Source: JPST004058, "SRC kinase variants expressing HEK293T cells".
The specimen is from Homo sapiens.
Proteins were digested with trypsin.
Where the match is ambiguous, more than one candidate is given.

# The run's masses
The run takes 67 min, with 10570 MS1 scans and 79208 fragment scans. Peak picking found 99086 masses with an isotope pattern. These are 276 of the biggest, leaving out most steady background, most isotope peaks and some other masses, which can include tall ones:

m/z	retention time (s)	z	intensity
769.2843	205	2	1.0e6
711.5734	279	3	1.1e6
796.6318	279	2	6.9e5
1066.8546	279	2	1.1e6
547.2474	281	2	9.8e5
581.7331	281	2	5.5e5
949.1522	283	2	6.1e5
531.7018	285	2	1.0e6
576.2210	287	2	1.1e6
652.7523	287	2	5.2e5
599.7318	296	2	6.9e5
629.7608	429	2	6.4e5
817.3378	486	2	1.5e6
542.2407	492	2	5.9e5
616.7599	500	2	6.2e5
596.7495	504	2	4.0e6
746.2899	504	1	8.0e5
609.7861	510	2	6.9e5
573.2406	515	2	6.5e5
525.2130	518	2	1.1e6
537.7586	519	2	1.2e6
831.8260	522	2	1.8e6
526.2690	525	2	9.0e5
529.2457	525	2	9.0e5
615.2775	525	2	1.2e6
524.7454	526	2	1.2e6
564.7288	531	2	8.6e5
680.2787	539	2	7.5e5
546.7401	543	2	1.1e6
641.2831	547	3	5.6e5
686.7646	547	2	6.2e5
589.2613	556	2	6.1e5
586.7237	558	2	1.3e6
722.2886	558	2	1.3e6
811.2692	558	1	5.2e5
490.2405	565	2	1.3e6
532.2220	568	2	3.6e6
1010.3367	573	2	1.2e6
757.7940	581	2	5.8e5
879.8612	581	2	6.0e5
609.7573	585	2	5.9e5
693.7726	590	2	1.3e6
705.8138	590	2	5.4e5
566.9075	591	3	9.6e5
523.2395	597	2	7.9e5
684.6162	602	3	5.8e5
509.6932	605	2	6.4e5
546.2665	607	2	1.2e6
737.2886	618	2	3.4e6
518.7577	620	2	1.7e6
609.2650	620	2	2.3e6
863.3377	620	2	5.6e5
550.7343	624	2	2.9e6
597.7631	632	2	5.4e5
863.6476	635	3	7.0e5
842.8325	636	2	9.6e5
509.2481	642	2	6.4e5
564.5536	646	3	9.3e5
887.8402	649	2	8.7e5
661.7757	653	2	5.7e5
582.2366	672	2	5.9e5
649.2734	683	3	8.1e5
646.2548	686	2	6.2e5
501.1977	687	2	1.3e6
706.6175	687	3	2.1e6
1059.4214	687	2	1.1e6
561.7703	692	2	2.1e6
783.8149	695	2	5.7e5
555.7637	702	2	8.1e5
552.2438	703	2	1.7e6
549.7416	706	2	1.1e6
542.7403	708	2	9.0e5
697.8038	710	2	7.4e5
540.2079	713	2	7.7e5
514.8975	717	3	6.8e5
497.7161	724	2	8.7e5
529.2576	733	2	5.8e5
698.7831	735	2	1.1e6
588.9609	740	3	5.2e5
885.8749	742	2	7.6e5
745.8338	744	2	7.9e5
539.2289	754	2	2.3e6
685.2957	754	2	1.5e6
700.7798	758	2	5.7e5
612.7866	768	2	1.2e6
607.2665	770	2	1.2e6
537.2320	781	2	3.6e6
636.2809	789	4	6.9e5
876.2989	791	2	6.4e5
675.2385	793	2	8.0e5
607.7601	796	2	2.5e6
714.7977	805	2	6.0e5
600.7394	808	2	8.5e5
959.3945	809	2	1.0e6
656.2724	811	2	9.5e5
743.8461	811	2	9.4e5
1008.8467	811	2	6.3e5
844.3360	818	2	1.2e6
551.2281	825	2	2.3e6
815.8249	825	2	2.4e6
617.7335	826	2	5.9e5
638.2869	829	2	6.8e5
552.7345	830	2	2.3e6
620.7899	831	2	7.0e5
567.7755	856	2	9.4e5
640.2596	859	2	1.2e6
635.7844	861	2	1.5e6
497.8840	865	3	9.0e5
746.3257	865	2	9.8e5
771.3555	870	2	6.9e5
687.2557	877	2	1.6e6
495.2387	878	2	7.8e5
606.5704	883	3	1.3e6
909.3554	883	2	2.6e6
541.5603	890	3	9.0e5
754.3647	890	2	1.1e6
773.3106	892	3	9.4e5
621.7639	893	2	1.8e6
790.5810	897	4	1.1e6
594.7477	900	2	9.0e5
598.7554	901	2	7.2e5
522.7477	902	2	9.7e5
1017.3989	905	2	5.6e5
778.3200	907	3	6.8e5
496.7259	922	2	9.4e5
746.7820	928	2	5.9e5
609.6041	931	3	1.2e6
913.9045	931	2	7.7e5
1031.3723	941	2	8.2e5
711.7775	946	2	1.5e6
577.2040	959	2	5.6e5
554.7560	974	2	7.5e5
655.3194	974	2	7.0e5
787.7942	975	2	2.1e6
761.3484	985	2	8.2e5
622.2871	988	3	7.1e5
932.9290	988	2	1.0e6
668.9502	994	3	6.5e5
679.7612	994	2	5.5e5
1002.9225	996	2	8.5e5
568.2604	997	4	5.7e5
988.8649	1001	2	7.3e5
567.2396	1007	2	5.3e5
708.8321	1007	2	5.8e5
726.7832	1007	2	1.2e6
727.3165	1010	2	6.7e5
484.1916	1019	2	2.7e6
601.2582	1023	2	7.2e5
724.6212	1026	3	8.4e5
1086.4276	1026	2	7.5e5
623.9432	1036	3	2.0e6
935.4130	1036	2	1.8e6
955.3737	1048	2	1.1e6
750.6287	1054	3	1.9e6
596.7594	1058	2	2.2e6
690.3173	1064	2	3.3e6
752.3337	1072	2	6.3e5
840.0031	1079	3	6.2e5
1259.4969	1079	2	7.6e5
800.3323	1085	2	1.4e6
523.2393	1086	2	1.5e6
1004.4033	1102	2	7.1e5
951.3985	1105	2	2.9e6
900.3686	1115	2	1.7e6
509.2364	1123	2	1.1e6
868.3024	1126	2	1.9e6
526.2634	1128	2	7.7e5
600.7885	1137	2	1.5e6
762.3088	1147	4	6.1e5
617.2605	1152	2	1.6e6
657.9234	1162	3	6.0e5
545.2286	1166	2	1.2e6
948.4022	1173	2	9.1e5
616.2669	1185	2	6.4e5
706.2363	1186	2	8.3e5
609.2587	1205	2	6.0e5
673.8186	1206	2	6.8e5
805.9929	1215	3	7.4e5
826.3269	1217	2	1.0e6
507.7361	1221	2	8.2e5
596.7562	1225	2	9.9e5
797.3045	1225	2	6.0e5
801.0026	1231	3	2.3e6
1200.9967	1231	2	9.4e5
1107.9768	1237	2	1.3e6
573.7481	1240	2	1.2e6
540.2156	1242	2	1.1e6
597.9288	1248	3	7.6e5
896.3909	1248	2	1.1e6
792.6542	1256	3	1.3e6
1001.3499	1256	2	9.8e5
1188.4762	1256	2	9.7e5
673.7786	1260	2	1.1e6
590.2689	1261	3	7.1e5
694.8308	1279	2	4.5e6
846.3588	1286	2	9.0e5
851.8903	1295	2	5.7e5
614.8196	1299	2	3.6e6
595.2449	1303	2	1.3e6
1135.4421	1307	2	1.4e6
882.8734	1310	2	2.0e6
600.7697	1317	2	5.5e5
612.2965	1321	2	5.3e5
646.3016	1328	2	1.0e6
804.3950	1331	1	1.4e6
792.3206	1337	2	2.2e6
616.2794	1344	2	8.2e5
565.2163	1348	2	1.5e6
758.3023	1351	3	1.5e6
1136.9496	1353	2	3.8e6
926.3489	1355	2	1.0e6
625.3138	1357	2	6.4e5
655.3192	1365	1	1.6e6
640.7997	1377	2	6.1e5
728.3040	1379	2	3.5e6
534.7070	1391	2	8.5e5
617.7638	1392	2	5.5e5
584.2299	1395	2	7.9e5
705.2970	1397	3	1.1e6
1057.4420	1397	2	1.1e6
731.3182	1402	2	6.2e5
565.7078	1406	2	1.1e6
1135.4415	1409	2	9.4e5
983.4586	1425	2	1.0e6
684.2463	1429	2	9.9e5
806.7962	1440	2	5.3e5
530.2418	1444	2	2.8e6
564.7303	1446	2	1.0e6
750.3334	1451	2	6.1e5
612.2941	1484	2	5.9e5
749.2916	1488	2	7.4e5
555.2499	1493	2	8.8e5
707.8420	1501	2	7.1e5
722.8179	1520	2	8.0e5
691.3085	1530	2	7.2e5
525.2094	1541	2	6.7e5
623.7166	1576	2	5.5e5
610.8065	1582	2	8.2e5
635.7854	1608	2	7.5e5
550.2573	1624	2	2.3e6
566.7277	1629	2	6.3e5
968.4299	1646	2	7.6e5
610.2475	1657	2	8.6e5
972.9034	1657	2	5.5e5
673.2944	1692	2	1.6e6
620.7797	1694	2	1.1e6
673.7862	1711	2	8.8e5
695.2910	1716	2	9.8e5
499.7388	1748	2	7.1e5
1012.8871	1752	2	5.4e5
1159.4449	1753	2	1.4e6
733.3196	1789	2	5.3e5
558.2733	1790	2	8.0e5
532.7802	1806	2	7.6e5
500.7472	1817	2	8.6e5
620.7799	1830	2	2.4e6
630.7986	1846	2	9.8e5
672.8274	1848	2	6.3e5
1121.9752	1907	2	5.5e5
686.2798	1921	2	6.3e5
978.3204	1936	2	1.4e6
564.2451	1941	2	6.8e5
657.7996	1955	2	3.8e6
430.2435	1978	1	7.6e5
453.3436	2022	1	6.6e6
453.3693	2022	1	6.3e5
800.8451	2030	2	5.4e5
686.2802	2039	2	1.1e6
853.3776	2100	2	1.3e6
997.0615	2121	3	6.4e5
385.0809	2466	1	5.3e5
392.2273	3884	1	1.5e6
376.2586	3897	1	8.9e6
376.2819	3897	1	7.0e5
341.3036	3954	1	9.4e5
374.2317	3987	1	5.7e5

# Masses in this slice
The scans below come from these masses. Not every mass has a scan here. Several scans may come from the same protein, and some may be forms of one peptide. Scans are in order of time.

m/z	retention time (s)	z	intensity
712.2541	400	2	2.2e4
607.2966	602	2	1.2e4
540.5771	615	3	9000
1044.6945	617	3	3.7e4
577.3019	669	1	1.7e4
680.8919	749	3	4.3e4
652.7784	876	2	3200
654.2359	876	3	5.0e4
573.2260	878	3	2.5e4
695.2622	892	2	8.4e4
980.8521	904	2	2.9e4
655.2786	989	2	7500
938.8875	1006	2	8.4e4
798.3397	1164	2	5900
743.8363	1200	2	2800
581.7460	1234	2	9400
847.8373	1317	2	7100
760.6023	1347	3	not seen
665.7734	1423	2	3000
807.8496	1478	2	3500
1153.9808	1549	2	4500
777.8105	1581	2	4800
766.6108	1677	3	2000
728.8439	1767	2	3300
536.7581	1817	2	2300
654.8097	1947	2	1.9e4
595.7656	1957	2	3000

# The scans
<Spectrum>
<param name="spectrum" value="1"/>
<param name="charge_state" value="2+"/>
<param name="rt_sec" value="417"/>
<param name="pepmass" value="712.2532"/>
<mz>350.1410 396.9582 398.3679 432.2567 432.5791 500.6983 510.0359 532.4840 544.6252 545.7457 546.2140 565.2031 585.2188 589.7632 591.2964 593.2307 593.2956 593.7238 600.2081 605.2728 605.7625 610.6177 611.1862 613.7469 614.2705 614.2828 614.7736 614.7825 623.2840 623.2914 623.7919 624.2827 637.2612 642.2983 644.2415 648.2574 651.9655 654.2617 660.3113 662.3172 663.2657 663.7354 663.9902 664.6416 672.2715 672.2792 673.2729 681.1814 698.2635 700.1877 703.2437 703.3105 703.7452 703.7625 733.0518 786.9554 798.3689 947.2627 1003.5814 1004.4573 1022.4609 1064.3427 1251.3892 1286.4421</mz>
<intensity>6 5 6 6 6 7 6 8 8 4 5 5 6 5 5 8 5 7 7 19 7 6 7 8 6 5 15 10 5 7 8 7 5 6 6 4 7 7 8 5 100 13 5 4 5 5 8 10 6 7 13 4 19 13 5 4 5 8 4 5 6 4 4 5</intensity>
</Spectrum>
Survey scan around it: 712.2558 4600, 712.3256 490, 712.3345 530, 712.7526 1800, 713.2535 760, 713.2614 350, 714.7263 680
Suggested sequence: HSHS[Phospho]HS[Phospho]PMSTR (prob. 0.80); or HS[Phospho]HSHS[Phospho]PMSTR (prob. 0.05)
The site of the modification is ambiguous.
From: Transformer-2 protein homolog beta (TRA2B, P62995)
Peak annotations (top candidate):
591.2964: y5
600.2081: y9^2
660.3113: y6-H3PO4
663.2657: precursor-H3PO4^2
703.2437: precursor-H2O^2
703.7452: precursor-NH3^2
1286.4421: y10

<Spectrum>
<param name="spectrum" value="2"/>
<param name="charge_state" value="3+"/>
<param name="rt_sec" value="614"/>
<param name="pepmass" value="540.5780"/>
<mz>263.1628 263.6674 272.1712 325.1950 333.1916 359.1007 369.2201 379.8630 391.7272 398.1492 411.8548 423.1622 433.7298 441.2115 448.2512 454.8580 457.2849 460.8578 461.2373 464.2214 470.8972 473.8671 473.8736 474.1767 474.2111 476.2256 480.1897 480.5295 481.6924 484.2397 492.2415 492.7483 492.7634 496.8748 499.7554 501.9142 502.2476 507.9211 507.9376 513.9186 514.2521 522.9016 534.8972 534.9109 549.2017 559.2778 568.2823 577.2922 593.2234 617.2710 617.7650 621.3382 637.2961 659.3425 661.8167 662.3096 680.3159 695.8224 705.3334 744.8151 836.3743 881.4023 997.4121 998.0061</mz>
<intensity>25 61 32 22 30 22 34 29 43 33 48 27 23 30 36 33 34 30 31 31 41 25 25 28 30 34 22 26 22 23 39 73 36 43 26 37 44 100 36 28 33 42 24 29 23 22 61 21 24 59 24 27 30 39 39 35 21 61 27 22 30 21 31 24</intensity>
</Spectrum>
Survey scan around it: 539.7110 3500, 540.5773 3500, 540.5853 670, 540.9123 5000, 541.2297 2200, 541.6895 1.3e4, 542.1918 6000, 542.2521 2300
Suggested sequence: LSGEHSESST[Phospho]PRPR (prob. 0.25); or LSGEHSES[Phospho]STPRPR (prob. 0.25); or LSGEHS[Phospho]ESSTPRPR (prob. 0.20); or LSGEHSESS[Phospho]TPRPR (prob. 0.15)
The site of the modification is ambiguous.
From: Pogo transposable element with ZNF domain (POGZ, Q7Z3K3)
Peak annotations (top candidate):
263.1628: y4^2
272.1712: y2
473.8736: y12^3
474.2111: y12^3 M+1
499.7554: y9-H3PO4^2
507.9211: precursor-H3PO4^3
534.8972: precursor-NH3^3
568.2823: y10-H3PO4^2
617.2710: y10^2
744.8151: y13-H2O^2
997.4121: b10-H3PO4

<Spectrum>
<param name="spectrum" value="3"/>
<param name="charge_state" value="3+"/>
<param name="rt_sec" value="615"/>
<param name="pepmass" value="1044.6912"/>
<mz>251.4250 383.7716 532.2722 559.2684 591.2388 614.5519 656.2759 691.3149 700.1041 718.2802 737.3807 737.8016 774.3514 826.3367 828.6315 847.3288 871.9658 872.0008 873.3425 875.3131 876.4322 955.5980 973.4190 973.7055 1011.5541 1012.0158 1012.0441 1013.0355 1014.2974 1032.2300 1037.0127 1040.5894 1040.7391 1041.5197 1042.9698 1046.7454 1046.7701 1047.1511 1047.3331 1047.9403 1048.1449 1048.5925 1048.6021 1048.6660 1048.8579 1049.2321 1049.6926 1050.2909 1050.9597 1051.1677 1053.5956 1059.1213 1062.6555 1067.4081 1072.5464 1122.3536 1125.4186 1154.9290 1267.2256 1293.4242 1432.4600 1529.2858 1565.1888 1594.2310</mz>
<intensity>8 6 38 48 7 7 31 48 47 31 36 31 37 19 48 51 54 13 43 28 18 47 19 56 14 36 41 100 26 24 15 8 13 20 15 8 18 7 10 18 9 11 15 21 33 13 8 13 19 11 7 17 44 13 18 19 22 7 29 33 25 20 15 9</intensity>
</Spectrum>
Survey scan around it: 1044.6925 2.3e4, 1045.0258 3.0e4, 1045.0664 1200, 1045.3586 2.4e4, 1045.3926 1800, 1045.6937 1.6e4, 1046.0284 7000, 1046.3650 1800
Suggested sequence: no reliable match

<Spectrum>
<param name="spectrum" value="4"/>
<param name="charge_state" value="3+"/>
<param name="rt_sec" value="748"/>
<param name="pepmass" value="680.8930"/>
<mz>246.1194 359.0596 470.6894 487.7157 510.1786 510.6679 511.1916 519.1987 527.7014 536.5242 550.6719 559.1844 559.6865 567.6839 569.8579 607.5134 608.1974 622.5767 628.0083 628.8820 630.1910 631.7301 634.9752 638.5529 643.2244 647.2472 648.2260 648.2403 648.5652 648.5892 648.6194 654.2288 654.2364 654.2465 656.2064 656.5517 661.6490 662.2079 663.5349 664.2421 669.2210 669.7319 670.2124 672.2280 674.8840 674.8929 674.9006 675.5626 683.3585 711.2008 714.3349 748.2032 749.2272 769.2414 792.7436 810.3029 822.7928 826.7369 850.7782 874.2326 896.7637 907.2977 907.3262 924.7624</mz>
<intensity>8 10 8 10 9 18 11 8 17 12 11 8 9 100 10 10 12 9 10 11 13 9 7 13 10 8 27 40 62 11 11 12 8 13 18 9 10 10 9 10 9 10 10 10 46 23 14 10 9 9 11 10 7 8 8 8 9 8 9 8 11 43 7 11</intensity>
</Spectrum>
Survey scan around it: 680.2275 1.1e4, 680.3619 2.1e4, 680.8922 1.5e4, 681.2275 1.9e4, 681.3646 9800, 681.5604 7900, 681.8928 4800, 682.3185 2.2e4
Suggested sequence: no peptide assigned

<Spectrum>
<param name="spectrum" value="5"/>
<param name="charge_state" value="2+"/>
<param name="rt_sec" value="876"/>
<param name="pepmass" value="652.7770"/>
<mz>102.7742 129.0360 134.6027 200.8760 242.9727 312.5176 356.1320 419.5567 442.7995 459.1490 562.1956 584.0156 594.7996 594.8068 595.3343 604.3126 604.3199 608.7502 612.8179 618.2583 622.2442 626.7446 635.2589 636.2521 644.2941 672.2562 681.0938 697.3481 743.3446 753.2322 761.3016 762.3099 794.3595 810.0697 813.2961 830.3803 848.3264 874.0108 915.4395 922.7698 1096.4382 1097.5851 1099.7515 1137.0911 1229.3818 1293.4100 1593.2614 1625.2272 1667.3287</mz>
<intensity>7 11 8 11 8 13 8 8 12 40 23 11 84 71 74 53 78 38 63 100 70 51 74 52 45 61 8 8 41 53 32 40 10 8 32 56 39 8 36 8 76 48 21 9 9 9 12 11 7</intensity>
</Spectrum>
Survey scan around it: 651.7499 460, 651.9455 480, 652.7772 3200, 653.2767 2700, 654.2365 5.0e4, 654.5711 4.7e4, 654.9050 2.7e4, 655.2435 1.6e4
Suggested sequence: AHTFSAQSGY[Phospho]R (prob. 0.99)
From: Discoidin, CUB and LCCL domain-containing protein 1 (DCBLD1, Q8N8Z6)
Peak annotations:
562.1956: y4
608.7502: y10-NH3^2
672.2562: y5-H2O
743.3446: b7
761.3016: y6
830.3803: b8
848.3264: y7
1096.4382: y9

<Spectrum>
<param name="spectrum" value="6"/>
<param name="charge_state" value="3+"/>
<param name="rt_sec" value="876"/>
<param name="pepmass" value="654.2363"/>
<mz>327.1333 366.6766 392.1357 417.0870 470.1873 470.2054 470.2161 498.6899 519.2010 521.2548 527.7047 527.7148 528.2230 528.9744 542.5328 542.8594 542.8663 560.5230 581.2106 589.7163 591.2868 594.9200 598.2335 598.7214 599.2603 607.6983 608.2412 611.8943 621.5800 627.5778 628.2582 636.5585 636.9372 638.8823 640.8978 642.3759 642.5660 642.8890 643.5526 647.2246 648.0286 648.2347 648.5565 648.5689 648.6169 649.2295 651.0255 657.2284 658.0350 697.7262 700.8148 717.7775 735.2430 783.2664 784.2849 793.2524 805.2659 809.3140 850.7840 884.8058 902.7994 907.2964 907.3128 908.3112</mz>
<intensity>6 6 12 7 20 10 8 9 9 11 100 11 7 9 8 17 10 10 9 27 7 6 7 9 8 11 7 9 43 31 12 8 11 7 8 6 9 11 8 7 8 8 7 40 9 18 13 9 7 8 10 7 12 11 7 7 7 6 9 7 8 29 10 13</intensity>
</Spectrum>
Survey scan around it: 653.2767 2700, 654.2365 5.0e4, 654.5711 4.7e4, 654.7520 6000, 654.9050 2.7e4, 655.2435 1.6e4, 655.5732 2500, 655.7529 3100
Suggested sequence: GYDRGY[Phospho]DDRDY[Phospho]YSR (prob. 0.40); or GYDRGY[Phospho]DDRDYY[Phospho]SR (prob. 0.35); or GY[Phospho]DRGYDDRDY[Phospho]YSR (prob. 0.05); or GY[Phospho]DRGYDDRDYY[Phospho]SR (prob. 0.05)
The site of the modification is ambiguous.
From: Transformer-2 protein homolog beta (TRA2B, P62995)
Peak annotations (top candidate):
392.1357: y5^2
470.1873: y6^2
527.7047: y7^2
542.5328: y11^3
542.8663: y11^3 M+1
581.2106: b9-NH3^2
589.7163: b9^2
621.5800: precursor-H3PO4^3
647.2246: b10^2
648.2347: precursor-H2O^3
648.5565: precursor-NH3^3
697.7262: y9-H2O^2
735.2430: y10^2
783.2664: y5
907.2964: b7

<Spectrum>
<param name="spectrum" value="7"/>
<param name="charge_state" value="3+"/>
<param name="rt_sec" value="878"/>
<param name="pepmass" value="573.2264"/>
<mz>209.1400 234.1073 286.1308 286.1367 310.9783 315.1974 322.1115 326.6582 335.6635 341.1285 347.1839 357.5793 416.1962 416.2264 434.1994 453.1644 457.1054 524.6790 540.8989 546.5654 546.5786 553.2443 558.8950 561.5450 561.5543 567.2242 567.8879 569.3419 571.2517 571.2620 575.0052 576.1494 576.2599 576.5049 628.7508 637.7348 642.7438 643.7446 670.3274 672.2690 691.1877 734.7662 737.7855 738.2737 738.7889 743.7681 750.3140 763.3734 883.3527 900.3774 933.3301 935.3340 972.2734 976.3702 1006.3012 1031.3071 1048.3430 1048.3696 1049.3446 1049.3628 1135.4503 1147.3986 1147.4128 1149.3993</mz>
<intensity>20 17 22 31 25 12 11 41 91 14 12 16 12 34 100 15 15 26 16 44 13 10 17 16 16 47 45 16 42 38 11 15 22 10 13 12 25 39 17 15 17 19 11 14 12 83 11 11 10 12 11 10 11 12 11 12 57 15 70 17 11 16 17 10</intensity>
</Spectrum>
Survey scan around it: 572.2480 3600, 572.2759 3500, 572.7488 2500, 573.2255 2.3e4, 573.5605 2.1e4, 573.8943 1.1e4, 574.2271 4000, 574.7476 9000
Suggested sequence: SRAEMY[Phospho]DDVHSDGR (prob. 0.99)
From: SURP and G-patch domain-containing protein 2 (SUGP2, Q8IX01)
Peak annotations:
286.1308: y5^2
326.6582: y6-H2O^2
335.6635: y6^2
416.1962: y4-H2O
434.1994: y4
524.6790: b8^2
553.2443: y5-H2O
567.2242: precursor-H2O^3
571.2620: y5
637.7348: y10^2
642.7438: b10^2
670.3274: y6
734.7662: b12-H2O^2
743.7681: b12^2
883.3527: y8-NH3
900.3774: y8
933.3301: b7
1031.3071: b8-NH3
1048.3430: b8
1049.3446: b8 M+1
1147.4128: b9

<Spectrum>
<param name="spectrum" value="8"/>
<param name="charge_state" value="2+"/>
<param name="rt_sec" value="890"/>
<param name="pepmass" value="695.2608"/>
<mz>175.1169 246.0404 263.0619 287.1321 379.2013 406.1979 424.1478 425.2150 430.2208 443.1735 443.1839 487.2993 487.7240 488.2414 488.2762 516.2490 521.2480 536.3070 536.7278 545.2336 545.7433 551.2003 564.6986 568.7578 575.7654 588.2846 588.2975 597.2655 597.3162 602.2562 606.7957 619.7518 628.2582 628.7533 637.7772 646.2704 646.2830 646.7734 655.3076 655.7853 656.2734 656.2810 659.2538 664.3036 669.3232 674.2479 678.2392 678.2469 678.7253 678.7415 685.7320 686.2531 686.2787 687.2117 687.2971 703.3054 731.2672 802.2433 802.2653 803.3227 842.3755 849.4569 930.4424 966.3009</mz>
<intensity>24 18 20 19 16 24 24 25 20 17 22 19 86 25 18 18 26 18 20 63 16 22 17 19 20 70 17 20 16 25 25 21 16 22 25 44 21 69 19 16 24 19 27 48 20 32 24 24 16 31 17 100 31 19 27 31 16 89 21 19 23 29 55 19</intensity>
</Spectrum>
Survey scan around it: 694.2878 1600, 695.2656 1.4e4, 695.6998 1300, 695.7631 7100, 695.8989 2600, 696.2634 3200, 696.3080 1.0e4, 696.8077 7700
Suggested sequence: GY[Phospho]DDRDYYSR (prob. 0.99)
From: Transformer-2 protein homolog beta (TRA2B, P62995)
Peak annotations:
175.1169: y1
425.2150: y3
487.7240: y7^2
536.7278: y8-NH3^2
545.2336: y8^2
588.2846: y4
646.2704: precursor-H3PO4^2
646.7734: precursor-H3PO4^2 M+1
686.2531: precursor-H2O^2
686.2787: y5-NH3
687.2117: b5
703.3054: y5
802.2433: b6
842.3755: y6-NH3

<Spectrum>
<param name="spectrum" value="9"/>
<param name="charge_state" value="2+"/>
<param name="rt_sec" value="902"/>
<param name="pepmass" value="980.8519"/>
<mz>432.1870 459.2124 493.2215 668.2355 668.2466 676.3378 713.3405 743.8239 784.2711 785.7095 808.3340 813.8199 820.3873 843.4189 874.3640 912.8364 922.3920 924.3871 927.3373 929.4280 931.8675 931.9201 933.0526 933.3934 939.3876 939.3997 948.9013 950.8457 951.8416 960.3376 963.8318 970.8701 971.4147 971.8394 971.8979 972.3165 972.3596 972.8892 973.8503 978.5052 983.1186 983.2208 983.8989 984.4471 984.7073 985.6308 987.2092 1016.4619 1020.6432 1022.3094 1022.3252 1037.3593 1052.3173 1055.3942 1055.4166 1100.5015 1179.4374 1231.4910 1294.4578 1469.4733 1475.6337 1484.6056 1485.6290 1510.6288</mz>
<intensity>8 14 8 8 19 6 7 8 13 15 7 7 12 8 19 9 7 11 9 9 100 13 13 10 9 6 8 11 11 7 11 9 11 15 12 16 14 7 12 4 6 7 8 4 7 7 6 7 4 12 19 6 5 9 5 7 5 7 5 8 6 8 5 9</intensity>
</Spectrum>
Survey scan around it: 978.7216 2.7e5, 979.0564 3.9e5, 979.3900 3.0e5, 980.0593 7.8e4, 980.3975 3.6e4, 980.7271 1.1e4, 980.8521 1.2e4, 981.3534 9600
Suggested sequence: GYDRGY[Phospho]DDRDYY[Phospho]SR (prob. 0.25); or GYDRGY[Phospho]DDRDY[Phospho]YSR (prob. 0.25)
The site of the modification is ambiguous.
From: Transformer-2 protein homolog beta (TRA2B, P62995), if the peptide is right
Peak annotations (top candidate):
668.2466: y4
931.8675: precursor-H3PO4^2
939.3876: y6
971.8394: precursor-H2O^2
972.3165: precursor-NH3^2
1022.3252: b8
1037.3593: y7-NH3
1469.4733: y10

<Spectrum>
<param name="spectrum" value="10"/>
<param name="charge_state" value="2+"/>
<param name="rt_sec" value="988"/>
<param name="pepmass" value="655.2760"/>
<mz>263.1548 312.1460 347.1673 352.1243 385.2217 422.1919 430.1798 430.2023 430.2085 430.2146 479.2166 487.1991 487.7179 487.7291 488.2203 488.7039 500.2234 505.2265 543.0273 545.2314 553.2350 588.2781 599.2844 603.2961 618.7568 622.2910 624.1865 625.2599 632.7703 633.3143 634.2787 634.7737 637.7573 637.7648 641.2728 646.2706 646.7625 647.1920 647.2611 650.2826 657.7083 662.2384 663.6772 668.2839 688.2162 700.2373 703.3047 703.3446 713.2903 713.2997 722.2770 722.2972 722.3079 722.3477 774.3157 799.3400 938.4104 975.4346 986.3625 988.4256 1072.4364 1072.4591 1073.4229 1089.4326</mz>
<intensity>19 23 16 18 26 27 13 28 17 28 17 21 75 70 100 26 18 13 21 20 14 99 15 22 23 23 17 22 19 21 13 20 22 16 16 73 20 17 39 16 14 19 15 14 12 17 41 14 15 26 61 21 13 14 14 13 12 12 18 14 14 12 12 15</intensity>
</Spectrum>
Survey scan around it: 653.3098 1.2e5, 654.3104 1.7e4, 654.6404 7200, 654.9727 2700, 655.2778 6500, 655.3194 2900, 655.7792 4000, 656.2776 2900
Relative to scan 8, this peptide measures about 79.97 Da lighter. Recurring here: that scan's y4, y5, y7^2 and y8^2. Moved by the same mass: that scan's b6 to 722.2770.
Suggested sequence: GYDDRDYYSR (prob. 0.98)
From: Transformer-2 protein homolog beta (TRA2B, P62995)
Peak annotations:
430.2085: y6^2
487.7179: y7^2
545.2314: y8^2
588.2781: y4
646.2706: precursor-H2O^2
646.7625: precursor-NH3^2
703.3047: y5
722.2770: b6
1072.4364: y8-NH3

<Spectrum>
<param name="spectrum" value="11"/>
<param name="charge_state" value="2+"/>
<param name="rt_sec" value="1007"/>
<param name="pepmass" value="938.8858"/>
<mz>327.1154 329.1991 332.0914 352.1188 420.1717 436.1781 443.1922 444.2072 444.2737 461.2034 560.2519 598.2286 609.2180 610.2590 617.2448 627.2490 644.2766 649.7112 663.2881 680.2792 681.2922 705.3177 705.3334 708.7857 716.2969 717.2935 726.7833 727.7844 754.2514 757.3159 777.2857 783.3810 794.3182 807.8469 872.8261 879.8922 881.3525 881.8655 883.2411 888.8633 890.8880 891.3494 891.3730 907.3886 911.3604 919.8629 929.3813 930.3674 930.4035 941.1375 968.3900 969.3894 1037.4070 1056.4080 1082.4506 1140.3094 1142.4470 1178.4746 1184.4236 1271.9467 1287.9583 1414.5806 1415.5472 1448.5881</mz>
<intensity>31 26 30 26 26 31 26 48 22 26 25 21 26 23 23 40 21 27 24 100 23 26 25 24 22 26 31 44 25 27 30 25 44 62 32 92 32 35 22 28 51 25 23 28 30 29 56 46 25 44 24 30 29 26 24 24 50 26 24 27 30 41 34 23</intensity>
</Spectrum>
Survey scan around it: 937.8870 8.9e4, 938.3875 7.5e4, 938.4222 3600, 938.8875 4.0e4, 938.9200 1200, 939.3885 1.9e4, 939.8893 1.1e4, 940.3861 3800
Suggested sequence: not identified

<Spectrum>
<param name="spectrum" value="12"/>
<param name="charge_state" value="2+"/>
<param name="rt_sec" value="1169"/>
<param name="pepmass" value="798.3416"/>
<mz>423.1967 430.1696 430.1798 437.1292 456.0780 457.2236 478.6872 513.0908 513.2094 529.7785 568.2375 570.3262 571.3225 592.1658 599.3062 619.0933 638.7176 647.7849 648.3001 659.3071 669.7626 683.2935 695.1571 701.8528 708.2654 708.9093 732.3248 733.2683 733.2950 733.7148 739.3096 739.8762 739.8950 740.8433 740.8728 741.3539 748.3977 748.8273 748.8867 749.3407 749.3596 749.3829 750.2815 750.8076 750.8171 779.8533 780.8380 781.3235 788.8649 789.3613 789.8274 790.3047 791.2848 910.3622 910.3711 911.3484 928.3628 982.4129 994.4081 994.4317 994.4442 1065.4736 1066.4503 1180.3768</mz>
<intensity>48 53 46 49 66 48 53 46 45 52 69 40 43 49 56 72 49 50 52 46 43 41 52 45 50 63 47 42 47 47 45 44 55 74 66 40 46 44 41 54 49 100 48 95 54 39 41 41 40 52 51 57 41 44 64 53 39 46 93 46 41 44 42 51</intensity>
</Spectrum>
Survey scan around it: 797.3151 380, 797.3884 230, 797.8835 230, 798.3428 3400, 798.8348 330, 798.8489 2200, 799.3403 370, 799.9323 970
Suggested sequence: WDQTADQT[Phospho]PGATPK (prob. 0.90)
From: Splicing factor 3B subunit 1 (SF3B1, O75533)
Peak annotations:
430.1696: b3
513.2094: b4-H2O
570.3262: y6
647.7849: y12^2
749.3596: precursor-H3PO4^2
789.8274: precursor-NH3^2
928.3628: b8-H3PO4
994.4317: y9
1065.4736: y10

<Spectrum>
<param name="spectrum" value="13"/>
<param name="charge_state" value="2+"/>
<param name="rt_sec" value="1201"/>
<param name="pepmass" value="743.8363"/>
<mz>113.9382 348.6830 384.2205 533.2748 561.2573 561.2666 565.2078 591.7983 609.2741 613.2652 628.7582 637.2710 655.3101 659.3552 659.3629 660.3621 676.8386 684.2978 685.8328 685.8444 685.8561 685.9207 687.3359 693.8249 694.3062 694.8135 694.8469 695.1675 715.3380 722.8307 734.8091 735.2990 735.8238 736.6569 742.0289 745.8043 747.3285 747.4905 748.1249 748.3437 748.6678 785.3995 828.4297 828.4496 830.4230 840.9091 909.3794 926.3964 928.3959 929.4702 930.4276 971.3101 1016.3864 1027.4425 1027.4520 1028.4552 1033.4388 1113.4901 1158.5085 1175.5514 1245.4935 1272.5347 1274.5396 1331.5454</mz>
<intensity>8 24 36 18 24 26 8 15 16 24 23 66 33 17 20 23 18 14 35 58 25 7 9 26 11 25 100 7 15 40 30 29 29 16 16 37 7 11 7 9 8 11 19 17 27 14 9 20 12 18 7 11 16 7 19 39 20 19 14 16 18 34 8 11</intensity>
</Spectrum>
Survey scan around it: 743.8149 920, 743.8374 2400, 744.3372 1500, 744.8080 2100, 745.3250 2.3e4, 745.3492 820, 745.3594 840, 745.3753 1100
Suggested sequence: TLNMTTS[Phospho]PEEKR (prob. 0.75); or TLNMTT[Phospho]SPEEKR (prob. 0.10)
The site of the modification is ambiguous.
From: GMP synthase [glutamine-hydrolyzing] (GMPS, P49915)
Peak annotations (top candidate):
533.2748: a5
561.2666: b5
684.2978: y11-H2O^2
694.8469: precursor-H3PO4^2
828.4297: y7-H3PO4
909.3794: y7-NH3
926.3964: y7
929.4702: y8-H3PO4
1027.4425: y8
1158.5085: y9
1272.5347: y10

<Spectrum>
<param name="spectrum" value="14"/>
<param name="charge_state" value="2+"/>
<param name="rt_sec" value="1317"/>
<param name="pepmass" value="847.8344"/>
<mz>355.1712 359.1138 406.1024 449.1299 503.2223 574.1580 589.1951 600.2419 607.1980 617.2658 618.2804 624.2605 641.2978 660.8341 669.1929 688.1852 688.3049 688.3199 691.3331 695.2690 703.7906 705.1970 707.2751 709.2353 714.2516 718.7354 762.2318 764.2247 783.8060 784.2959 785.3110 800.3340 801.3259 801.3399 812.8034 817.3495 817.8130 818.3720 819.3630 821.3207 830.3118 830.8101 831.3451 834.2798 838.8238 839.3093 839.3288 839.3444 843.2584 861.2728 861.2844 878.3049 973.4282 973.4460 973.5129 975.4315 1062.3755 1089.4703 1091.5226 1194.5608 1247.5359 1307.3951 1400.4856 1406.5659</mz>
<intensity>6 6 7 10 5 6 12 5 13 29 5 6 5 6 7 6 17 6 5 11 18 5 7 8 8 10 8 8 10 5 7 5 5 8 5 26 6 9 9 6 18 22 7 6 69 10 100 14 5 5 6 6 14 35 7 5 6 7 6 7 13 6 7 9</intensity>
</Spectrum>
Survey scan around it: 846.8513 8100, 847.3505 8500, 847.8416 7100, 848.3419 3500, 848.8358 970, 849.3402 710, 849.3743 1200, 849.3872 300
Suggested sequence: QC[Carbamidomethyl]C[Carbamidomethyl]GTDGVEANY[Phospho]IK (prob. 0.99)
From: Splicing factor 3B subunit 1 (SF3B1, O75533)
Peak annotations:
449.1299: b3
503.2223: y3
589.1951: b5-H2O
600.2419: y4-NH3
607.1980: b5
617.2658: y4
688.3049: y5
695.2690: y12-NH3^2
703.7906: y12^2
705.1970: b6-NH3
762.2318: b7-NH3
783.8060: y13^2
800.3340: y6-NH3
817.3495: y6
838.8238: precursor-H2O^2
839.3093: precursor-NH3^2
839.3288: precursor-H2O^2 M+1
861.2844: b8-NH3
878.3049: b8
973.4460: y8
1406.5659: y12

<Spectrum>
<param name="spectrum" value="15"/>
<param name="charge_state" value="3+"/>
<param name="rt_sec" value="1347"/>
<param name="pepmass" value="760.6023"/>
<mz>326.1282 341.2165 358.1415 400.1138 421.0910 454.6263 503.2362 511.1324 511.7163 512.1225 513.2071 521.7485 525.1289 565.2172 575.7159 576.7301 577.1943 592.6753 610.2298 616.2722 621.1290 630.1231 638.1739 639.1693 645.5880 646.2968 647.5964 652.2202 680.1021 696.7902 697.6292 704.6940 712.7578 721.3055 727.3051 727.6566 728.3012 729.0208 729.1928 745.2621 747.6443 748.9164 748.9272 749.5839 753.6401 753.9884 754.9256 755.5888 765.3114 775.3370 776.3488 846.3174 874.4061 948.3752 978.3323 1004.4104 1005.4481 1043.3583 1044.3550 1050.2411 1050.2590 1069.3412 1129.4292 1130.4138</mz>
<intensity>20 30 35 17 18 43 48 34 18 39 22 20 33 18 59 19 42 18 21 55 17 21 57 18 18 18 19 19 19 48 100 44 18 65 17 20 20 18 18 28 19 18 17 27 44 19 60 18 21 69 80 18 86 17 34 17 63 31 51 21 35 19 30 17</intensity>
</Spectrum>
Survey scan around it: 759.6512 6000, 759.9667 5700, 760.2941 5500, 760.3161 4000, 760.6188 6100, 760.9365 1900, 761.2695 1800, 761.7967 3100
Suggested sequence: GHMC[Carbamidomethyl]Y[Phospho]C[Carbamidomethyl]C[Carbamidomethyl]PEMVEY[Phospho]QKK (prob. 0.99)
From: Pogo transposable element with ZNF domain (POGZ, Q7Z3K3)
Peak annotations:
326.1282: b3
358.1415: internal PEM
525.1289: b7^2
616.2722: y9^2
638.1739: b9^2
646.2968: y4
729.1928: b5
754.9256: precursor-NH3^3
775.3370: y5
874.4061: y6
1005.4481: y7
1043.3583: y14^2

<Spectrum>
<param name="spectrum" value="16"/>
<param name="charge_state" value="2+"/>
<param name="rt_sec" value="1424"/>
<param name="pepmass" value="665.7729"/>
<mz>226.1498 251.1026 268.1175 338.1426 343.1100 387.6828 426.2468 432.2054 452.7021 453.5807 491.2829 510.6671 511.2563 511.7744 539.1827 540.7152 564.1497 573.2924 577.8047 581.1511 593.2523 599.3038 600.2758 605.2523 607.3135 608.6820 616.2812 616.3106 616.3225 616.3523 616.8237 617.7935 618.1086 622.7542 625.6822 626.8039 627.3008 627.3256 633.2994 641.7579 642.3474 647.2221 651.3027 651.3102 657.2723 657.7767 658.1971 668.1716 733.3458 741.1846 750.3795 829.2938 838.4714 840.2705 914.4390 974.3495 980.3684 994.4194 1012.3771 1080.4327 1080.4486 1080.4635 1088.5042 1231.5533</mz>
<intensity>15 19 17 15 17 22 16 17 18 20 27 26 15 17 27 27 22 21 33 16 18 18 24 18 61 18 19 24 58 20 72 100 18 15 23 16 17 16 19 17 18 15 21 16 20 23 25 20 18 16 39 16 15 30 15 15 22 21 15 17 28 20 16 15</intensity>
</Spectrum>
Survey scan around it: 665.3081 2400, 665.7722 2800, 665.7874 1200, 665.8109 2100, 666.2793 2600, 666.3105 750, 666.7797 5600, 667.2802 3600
Suggested sequence: SYS[Phospho]YVC[Carbamidomethyl]GISSK (prob. 0.45); or SYSY[Phospho]VC[Carbamidomethyl]GISSK (prob. 0.40)
The site of the modification is ambiguous.
From: GMP synthase [glutamine-hydrolyzing] (GMPS, P49915)
Peak annotations (top candidate):
251.1026: b2
491.2829: y5
540.7152: y9^2
633.2994: y6-H2O
651.3102: y6
657.2723: precursor-NH3^2
657.7767: precursor-NH3^2 M+1
733.3458: y7-NH3
750.3795: y7
840.2705: b6
1080.4486: y9

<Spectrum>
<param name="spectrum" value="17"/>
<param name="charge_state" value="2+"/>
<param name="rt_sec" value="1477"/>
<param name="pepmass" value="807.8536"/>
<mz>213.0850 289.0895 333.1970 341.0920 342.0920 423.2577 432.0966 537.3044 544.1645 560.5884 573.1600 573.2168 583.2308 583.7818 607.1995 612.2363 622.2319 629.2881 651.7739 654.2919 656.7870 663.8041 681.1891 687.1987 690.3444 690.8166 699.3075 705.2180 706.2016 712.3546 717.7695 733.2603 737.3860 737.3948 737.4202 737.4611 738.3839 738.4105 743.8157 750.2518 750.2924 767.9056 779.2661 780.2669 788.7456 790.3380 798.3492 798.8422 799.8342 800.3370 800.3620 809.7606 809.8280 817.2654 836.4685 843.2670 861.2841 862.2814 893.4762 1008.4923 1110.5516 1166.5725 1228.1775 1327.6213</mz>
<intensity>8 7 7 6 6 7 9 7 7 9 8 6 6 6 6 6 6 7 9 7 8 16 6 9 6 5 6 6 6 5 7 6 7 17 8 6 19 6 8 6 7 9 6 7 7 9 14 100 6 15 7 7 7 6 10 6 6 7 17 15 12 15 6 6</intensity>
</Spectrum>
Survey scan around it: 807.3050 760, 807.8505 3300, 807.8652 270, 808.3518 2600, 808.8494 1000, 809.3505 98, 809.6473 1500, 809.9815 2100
Compared with scan 14, this peptide measures about 79.96 Da lighter. The peaks in common include scan 14's b5. Moved by the same mass, divided by the ion's charge: that scan's y3 to 423.2577, y4 to 537.3044, y6 to 737.3860, y8 to 893.4762, y12^2 to 663.8041.
Suggested sequence: QC[Carbamidomethyl]C[Carbamidomethyl]GTDGVEANYIK (prob. 0.99)
From: Splicing factor 3B subunit 1 (SF3B1, O75533)
Peak annotations:
423.2577: y3
432.0966: b3-NH3
537.3044: y4
583.7818: y11^2
607.1995: b5
663.8041: y12^2
737.3860: y6
743.8157: y13^2
798.8422: precursor-H2O^2
861.2841: b8-NH3
893.4762: y8
1008.4923: y9
1166.5725: y11

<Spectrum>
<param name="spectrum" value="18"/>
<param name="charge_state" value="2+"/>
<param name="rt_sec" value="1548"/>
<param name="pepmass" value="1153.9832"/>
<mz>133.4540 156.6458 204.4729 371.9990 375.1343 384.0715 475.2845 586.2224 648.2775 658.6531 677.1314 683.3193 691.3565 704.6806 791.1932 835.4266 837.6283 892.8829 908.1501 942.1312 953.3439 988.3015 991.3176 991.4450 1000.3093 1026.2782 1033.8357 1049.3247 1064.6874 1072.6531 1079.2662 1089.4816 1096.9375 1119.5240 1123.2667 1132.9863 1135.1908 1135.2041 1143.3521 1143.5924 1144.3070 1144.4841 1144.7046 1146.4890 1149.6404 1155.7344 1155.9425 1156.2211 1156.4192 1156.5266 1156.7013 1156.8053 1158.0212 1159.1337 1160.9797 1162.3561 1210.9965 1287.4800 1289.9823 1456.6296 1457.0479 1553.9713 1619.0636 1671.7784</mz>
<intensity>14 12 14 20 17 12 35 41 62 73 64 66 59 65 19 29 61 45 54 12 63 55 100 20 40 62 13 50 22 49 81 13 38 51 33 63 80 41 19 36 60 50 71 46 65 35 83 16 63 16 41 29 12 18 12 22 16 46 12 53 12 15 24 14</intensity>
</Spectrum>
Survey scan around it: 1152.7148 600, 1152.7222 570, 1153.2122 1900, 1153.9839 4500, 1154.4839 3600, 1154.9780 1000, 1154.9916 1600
Suggested sequence: GPGPEGGGGGSY[Phospho]FSGQGSDTGASLK (prob. 0.40); or GPGPEGGGGGSYFS[Phospho]GQGSDTGASLK (prob. 0.15)
The site of the modification is ambiguous.
From: Transcription factor JunB (JUNB, P17275), if the peptide is right
Peak annotations (top candidate):
475.2845: y5
648.2775: b9-H2O
691.3565: y7
835.4266: y9
1287.4800: b14

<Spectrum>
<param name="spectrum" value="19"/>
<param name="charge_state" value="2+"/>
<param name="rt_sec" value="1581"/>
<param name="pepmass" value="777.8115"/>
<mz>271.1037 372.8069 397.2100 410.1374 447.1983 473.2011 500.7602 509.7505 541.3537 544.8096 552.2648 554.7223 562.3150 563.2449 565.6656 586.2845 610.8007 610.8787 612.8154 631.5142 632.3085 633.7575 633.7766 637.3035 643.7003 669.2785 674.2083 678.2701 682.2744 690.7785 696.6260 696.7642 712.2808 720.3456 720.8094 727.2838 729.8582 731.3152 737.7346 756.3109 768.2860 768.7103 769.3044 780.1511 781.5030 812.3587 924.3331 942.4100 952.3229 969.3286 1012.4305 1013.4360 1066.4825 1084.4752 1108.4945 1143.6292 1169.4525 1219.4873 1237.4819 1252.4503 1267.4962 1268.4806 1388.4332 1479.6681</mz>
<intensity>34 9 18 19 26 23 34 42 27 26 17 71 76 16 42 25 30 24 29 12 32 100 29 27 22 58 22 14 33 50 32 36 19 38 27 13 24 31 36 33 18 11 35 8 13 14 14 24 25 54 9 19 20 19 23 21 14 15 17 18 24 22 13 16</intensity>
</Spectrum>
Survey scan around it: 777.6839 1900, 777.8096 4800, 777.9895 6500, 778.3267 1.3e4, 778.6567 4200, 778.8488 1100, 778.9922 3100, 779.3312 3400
Suggested sequence: SSNPSISDDSY[Phospho]FR (prob. 0.80); or SSNPSISDDS[Phospho]YFR (prob. 0.10)
The site of the modification is ambiguous.
From: SURP and G-patch domain-containing protein 2 (SUGP2, Q8IX01)
Peak annotations (top candidate):
271.1037: b3-H2O
473.2011: b5
586.2845: b6
633.7575: y10^2
690.7785: y11^2
769.3044: precursor-NH3^2
969.3286: y7
1169.4525: y9

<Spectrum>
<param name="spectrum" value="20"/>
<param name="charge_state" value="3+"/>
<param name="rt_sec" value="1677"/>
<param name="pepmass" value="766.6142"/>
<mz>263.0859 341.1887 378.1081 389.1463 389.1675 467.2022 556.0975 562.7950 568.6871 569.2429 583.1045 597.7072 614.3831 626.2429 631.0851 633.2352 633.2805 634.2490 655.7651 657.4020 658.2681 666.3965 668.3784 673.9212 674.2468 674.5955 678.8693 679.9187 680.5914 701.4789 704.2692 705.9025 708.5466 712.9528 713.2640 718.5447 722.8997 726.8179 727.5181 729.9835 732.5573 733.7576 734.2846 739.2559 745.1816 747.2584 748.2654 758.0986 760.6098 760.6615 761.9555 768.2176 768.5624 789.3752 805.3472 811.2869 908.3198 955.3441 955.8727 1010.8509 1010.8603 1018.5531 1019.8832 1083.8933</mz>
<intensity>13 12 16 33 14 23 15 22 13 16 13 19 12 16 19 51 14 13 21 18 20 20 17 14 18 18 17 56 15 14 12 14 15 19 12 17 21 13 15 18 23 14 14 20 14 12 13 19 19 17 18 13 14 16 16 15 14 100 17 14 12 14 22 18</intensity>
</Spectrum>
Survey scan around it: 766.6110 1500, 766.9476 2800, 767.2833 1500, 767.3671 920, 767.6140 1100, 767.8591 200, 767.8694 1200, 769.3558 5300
Suggested sequence: MEQPFYHDDSY[Phospho]TATGY[Phospho]GR (prob. 0.60); or MEQPFY[Phospho]HDDSYTATGY[Phospho]GR (prob. 0.25)
The site of the modification is ambiguous.
From: Transcription factor JunB (JUNB, P17275)
Peak annotations (top candidate):
389.1463: b3
467.2022: b7^2
633.2352: y5
633.2805: b5
679.9187: y16^3
704.2692: y6
747.2584: b11^2
760.6098: precursor-H2O^3
955.3441: y15^2
1010.8603: y16-NH3^2
1083.8933: y17^2

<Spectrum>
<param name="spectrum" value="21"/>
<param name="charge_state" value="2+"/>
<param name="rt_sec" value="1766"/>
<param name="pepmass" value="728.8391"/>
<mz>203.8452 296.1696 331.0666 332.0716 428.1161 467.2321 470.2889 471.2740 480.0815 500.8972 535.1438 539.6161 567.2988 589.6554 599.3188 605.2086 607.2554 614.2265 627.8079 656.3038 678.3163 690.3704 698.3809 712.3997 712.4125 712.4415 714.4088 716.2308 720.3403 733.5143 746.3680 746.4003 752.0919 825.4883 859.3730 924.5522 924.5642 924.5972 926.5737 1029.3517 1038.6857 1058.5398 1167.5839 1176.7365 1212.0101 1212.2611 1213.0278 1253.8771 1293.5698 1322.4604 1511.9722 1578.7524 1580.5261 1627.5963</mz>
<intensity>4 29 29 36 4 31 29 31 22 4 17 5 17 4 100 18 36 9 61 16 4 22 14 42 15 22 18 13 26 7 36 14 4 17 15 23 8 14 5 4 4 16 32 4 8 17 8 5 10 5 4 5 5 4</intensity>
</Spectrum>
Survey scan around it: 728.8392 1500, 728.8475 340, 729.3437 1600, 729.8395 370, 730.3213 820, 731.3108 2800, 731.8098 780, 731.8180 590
Suggested sequence: SDSY[Phospho]VLLEHSVK (prob. 0.70); or SDS[Phospho]YVLLEHSVK (prob. 0.25); or S[Phospho]DSYVLLEHSVK (prob. 0.05)
The site of the modification is ambiguous.
From: Anaphase-promoting complex subunit 5 (ANAPC5, Q9UJX4)
Peak annotations (top candidate):
599.3188: y5
627.8079: y10^2
712.3997: y6
720.3403: precursor-NH3^2
825.4883: y7
924.5522: y8
1167.5839: y9

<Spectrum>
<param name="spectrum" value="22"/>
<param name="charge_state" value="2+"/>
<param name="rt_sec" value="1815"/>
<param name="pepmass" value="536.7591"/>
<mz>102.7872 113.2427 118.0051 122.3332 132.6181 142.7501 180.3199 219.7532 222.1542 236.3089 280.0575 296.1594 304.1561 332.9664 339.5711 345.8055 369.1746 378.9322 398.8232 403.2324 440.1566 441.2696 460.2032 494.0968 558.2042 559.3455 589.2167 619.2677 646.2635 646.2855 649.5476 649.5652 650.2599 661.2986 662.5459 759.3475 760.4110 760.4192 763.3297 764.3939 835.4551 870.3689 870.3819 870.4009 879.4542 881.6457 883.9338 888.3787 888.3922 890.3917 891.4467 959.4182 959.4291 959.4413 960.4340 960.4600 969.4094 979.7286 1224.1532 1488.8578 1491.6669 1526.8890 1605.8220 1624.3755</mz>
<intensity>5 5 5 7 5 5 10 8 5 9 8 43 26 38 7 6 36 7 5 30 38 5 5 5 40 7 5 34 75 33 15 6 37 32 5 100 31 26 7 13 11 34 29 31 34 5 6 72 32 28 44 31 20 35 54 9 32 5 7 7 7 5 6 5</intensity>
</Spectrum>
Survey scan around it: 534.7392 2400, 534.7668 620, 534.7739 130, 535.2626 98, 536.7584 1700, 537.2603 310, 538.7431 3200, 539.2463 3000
Suggested sequence: LAELY[Phospho]VER (prob. 0.98)
From: Serine/threonine-protein kinase ATR (ATR, Q13535)
Peak annotations:
296.1594: b3-H2O
403.2324: y3
646.2635: y4
759.3475: y5
870.3819: y6-H2O
888.3922: y6
959.4291: y7

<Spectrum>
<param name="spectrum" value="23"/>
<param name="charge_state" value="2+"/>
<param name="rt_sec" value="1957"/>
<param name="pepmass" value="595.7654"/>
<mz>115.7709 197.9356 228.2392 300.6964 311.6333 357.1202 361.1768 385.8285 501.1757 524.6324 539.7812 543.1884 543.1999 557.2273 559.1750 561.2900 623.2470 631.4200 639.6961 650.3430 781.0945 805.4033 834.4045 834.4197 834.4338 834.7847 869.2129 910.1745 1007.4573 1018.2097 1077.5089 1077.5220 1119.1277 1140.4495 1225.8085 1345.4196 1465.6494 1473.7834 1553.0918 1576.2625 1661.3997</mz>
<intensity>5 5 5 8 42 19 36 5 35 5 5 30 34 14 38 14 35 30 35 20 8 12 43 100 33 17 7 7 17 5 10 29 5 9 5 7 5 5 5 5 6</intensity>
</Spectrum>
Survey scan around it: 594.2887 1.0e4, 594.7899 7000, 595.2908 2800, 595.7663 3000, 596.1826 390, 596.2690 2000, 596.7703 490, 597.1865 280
Suggested sequence: LY[Phospho]WSTVDAR (prob. 0.99)
From: Histone-lysine N-methyltransferase 2B (KMT2B, Q9UMN6)
Peak annotations:
357.1202: b2
361.1768: y3
543.1999: b3
561.2900: y5
834.4045: y7

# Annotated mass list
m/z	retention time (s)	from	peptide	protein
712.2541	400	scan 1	HSHS[Phospho]HS[Phospho]PMSTR (site uncertain)	TRA2B
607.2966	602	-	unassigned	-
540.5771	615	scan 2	LSGEHSESST[Phospho]PRPR (site uncertain)	POGZ
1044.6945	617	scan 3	unassigned	-
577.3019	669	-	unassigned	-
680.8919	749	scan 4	unassigned	-
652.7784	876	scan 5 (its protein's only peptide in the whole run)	AHTFSAQSGY[Phospho]R	DCBLD1 (rests on one peptide)
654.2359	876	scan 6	GYDRGY[Phospho]DDRDY[Phospho]YSR (site uncertain)	TRA2B
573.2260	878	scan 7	SRAEMY[Phospho]DDVHSDGR	SUGP2
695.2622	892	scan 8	GY[Phospho]DDRDYYSR	TRA2B
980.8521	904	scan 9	GYDRGY[Phospho]DDRDYY[Phospho]SR (only a guess)	TRA2B, if the peptide is right
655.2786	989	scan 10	GYDDRDYYSR	TRA2B
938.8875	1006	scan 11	unassigned	-
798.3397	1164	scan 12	WDQTADQT[Phospho]PGATPK	SF3B1
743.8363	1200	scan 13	TLNMTTS[Phospho]PEEKR (site uncertain)	GMPS
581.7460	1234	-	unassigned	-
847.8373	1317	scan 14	QC[Carbamidomethyl]C[Carbamidomethyl]GTDGVEANY[Phospho]IK	SF3B1
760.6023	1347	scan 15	GHMC[Carbamidomethyl]Y[Phospho]C[Carbamidomethyl]C[Carbamidomethyl]PEMVEY[Phospho]QKK	POGZ
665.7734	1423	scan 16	SYS[Phospho]YVC[Carbamidomethyl]GISSK (site uncertain)	GMPS
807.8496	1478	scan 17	QC[Carbamidomethyl]C[Carbamidomethyl]GTDGVEANYIK	SF3B1
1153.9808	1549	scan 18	GPGPEGGGGGSY[Phospho]FSGQGSDTGASLK (only a guess)	JUNB, if the peptide is right
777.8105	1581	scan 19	SSNPSISDDSY[Phospho]FR (site uncertain)	SUGP2
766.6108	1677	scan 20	MEQPFYHDDSY[Phospho]TATGY[Phospho]GR (site uncertain)	JUNB
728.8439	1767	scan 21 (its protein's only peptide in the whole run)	SDSY[Phospho]VLLEHSVK (site uncertain)	ANAPC5 (rests on one peptide)
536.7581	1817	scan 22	LAELY[Phospho]VER	ATR
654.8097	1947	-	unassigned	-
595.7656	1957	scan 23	LY[Phospho]WSTVDAR	KMT2B

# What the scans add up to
- Scans 1, 6, 8 and 10: 3 peptides of Transformer-2 protein homolog beta (TRA2B, P62995). These scans cover residues 94-104 and 225-238 of its 288 residues. Scan 9 may belong here too.
- Scans 2 and 15: 2 peptides of Pogo transposable element with ZNF domain (POGZ, Q7Z3K3). These scans cover residues 392-407 and 1359-1372 of its 1410 residues.
- Scans 7 and 19: 2 peptides of SURP and G-patch domain-containing protein 2 (SUGP2, Q8IX01). These scans cover residues 49-62 and 92-104 of its 1082 residues.
- Scans 12, 14 and 17: 2 peptides of Splicing factor 3B subunit 1 (SF3B1, O75533). These scans cover residues 200-213 and 794-807 of its 1304 residues.
- Scans 13 and 16: 2 peptides of GMP synthase [glutamine-hydrolyzing] (GMPS, P49915). These scans cover residues 326-337 and 525-535 of its 693 residues.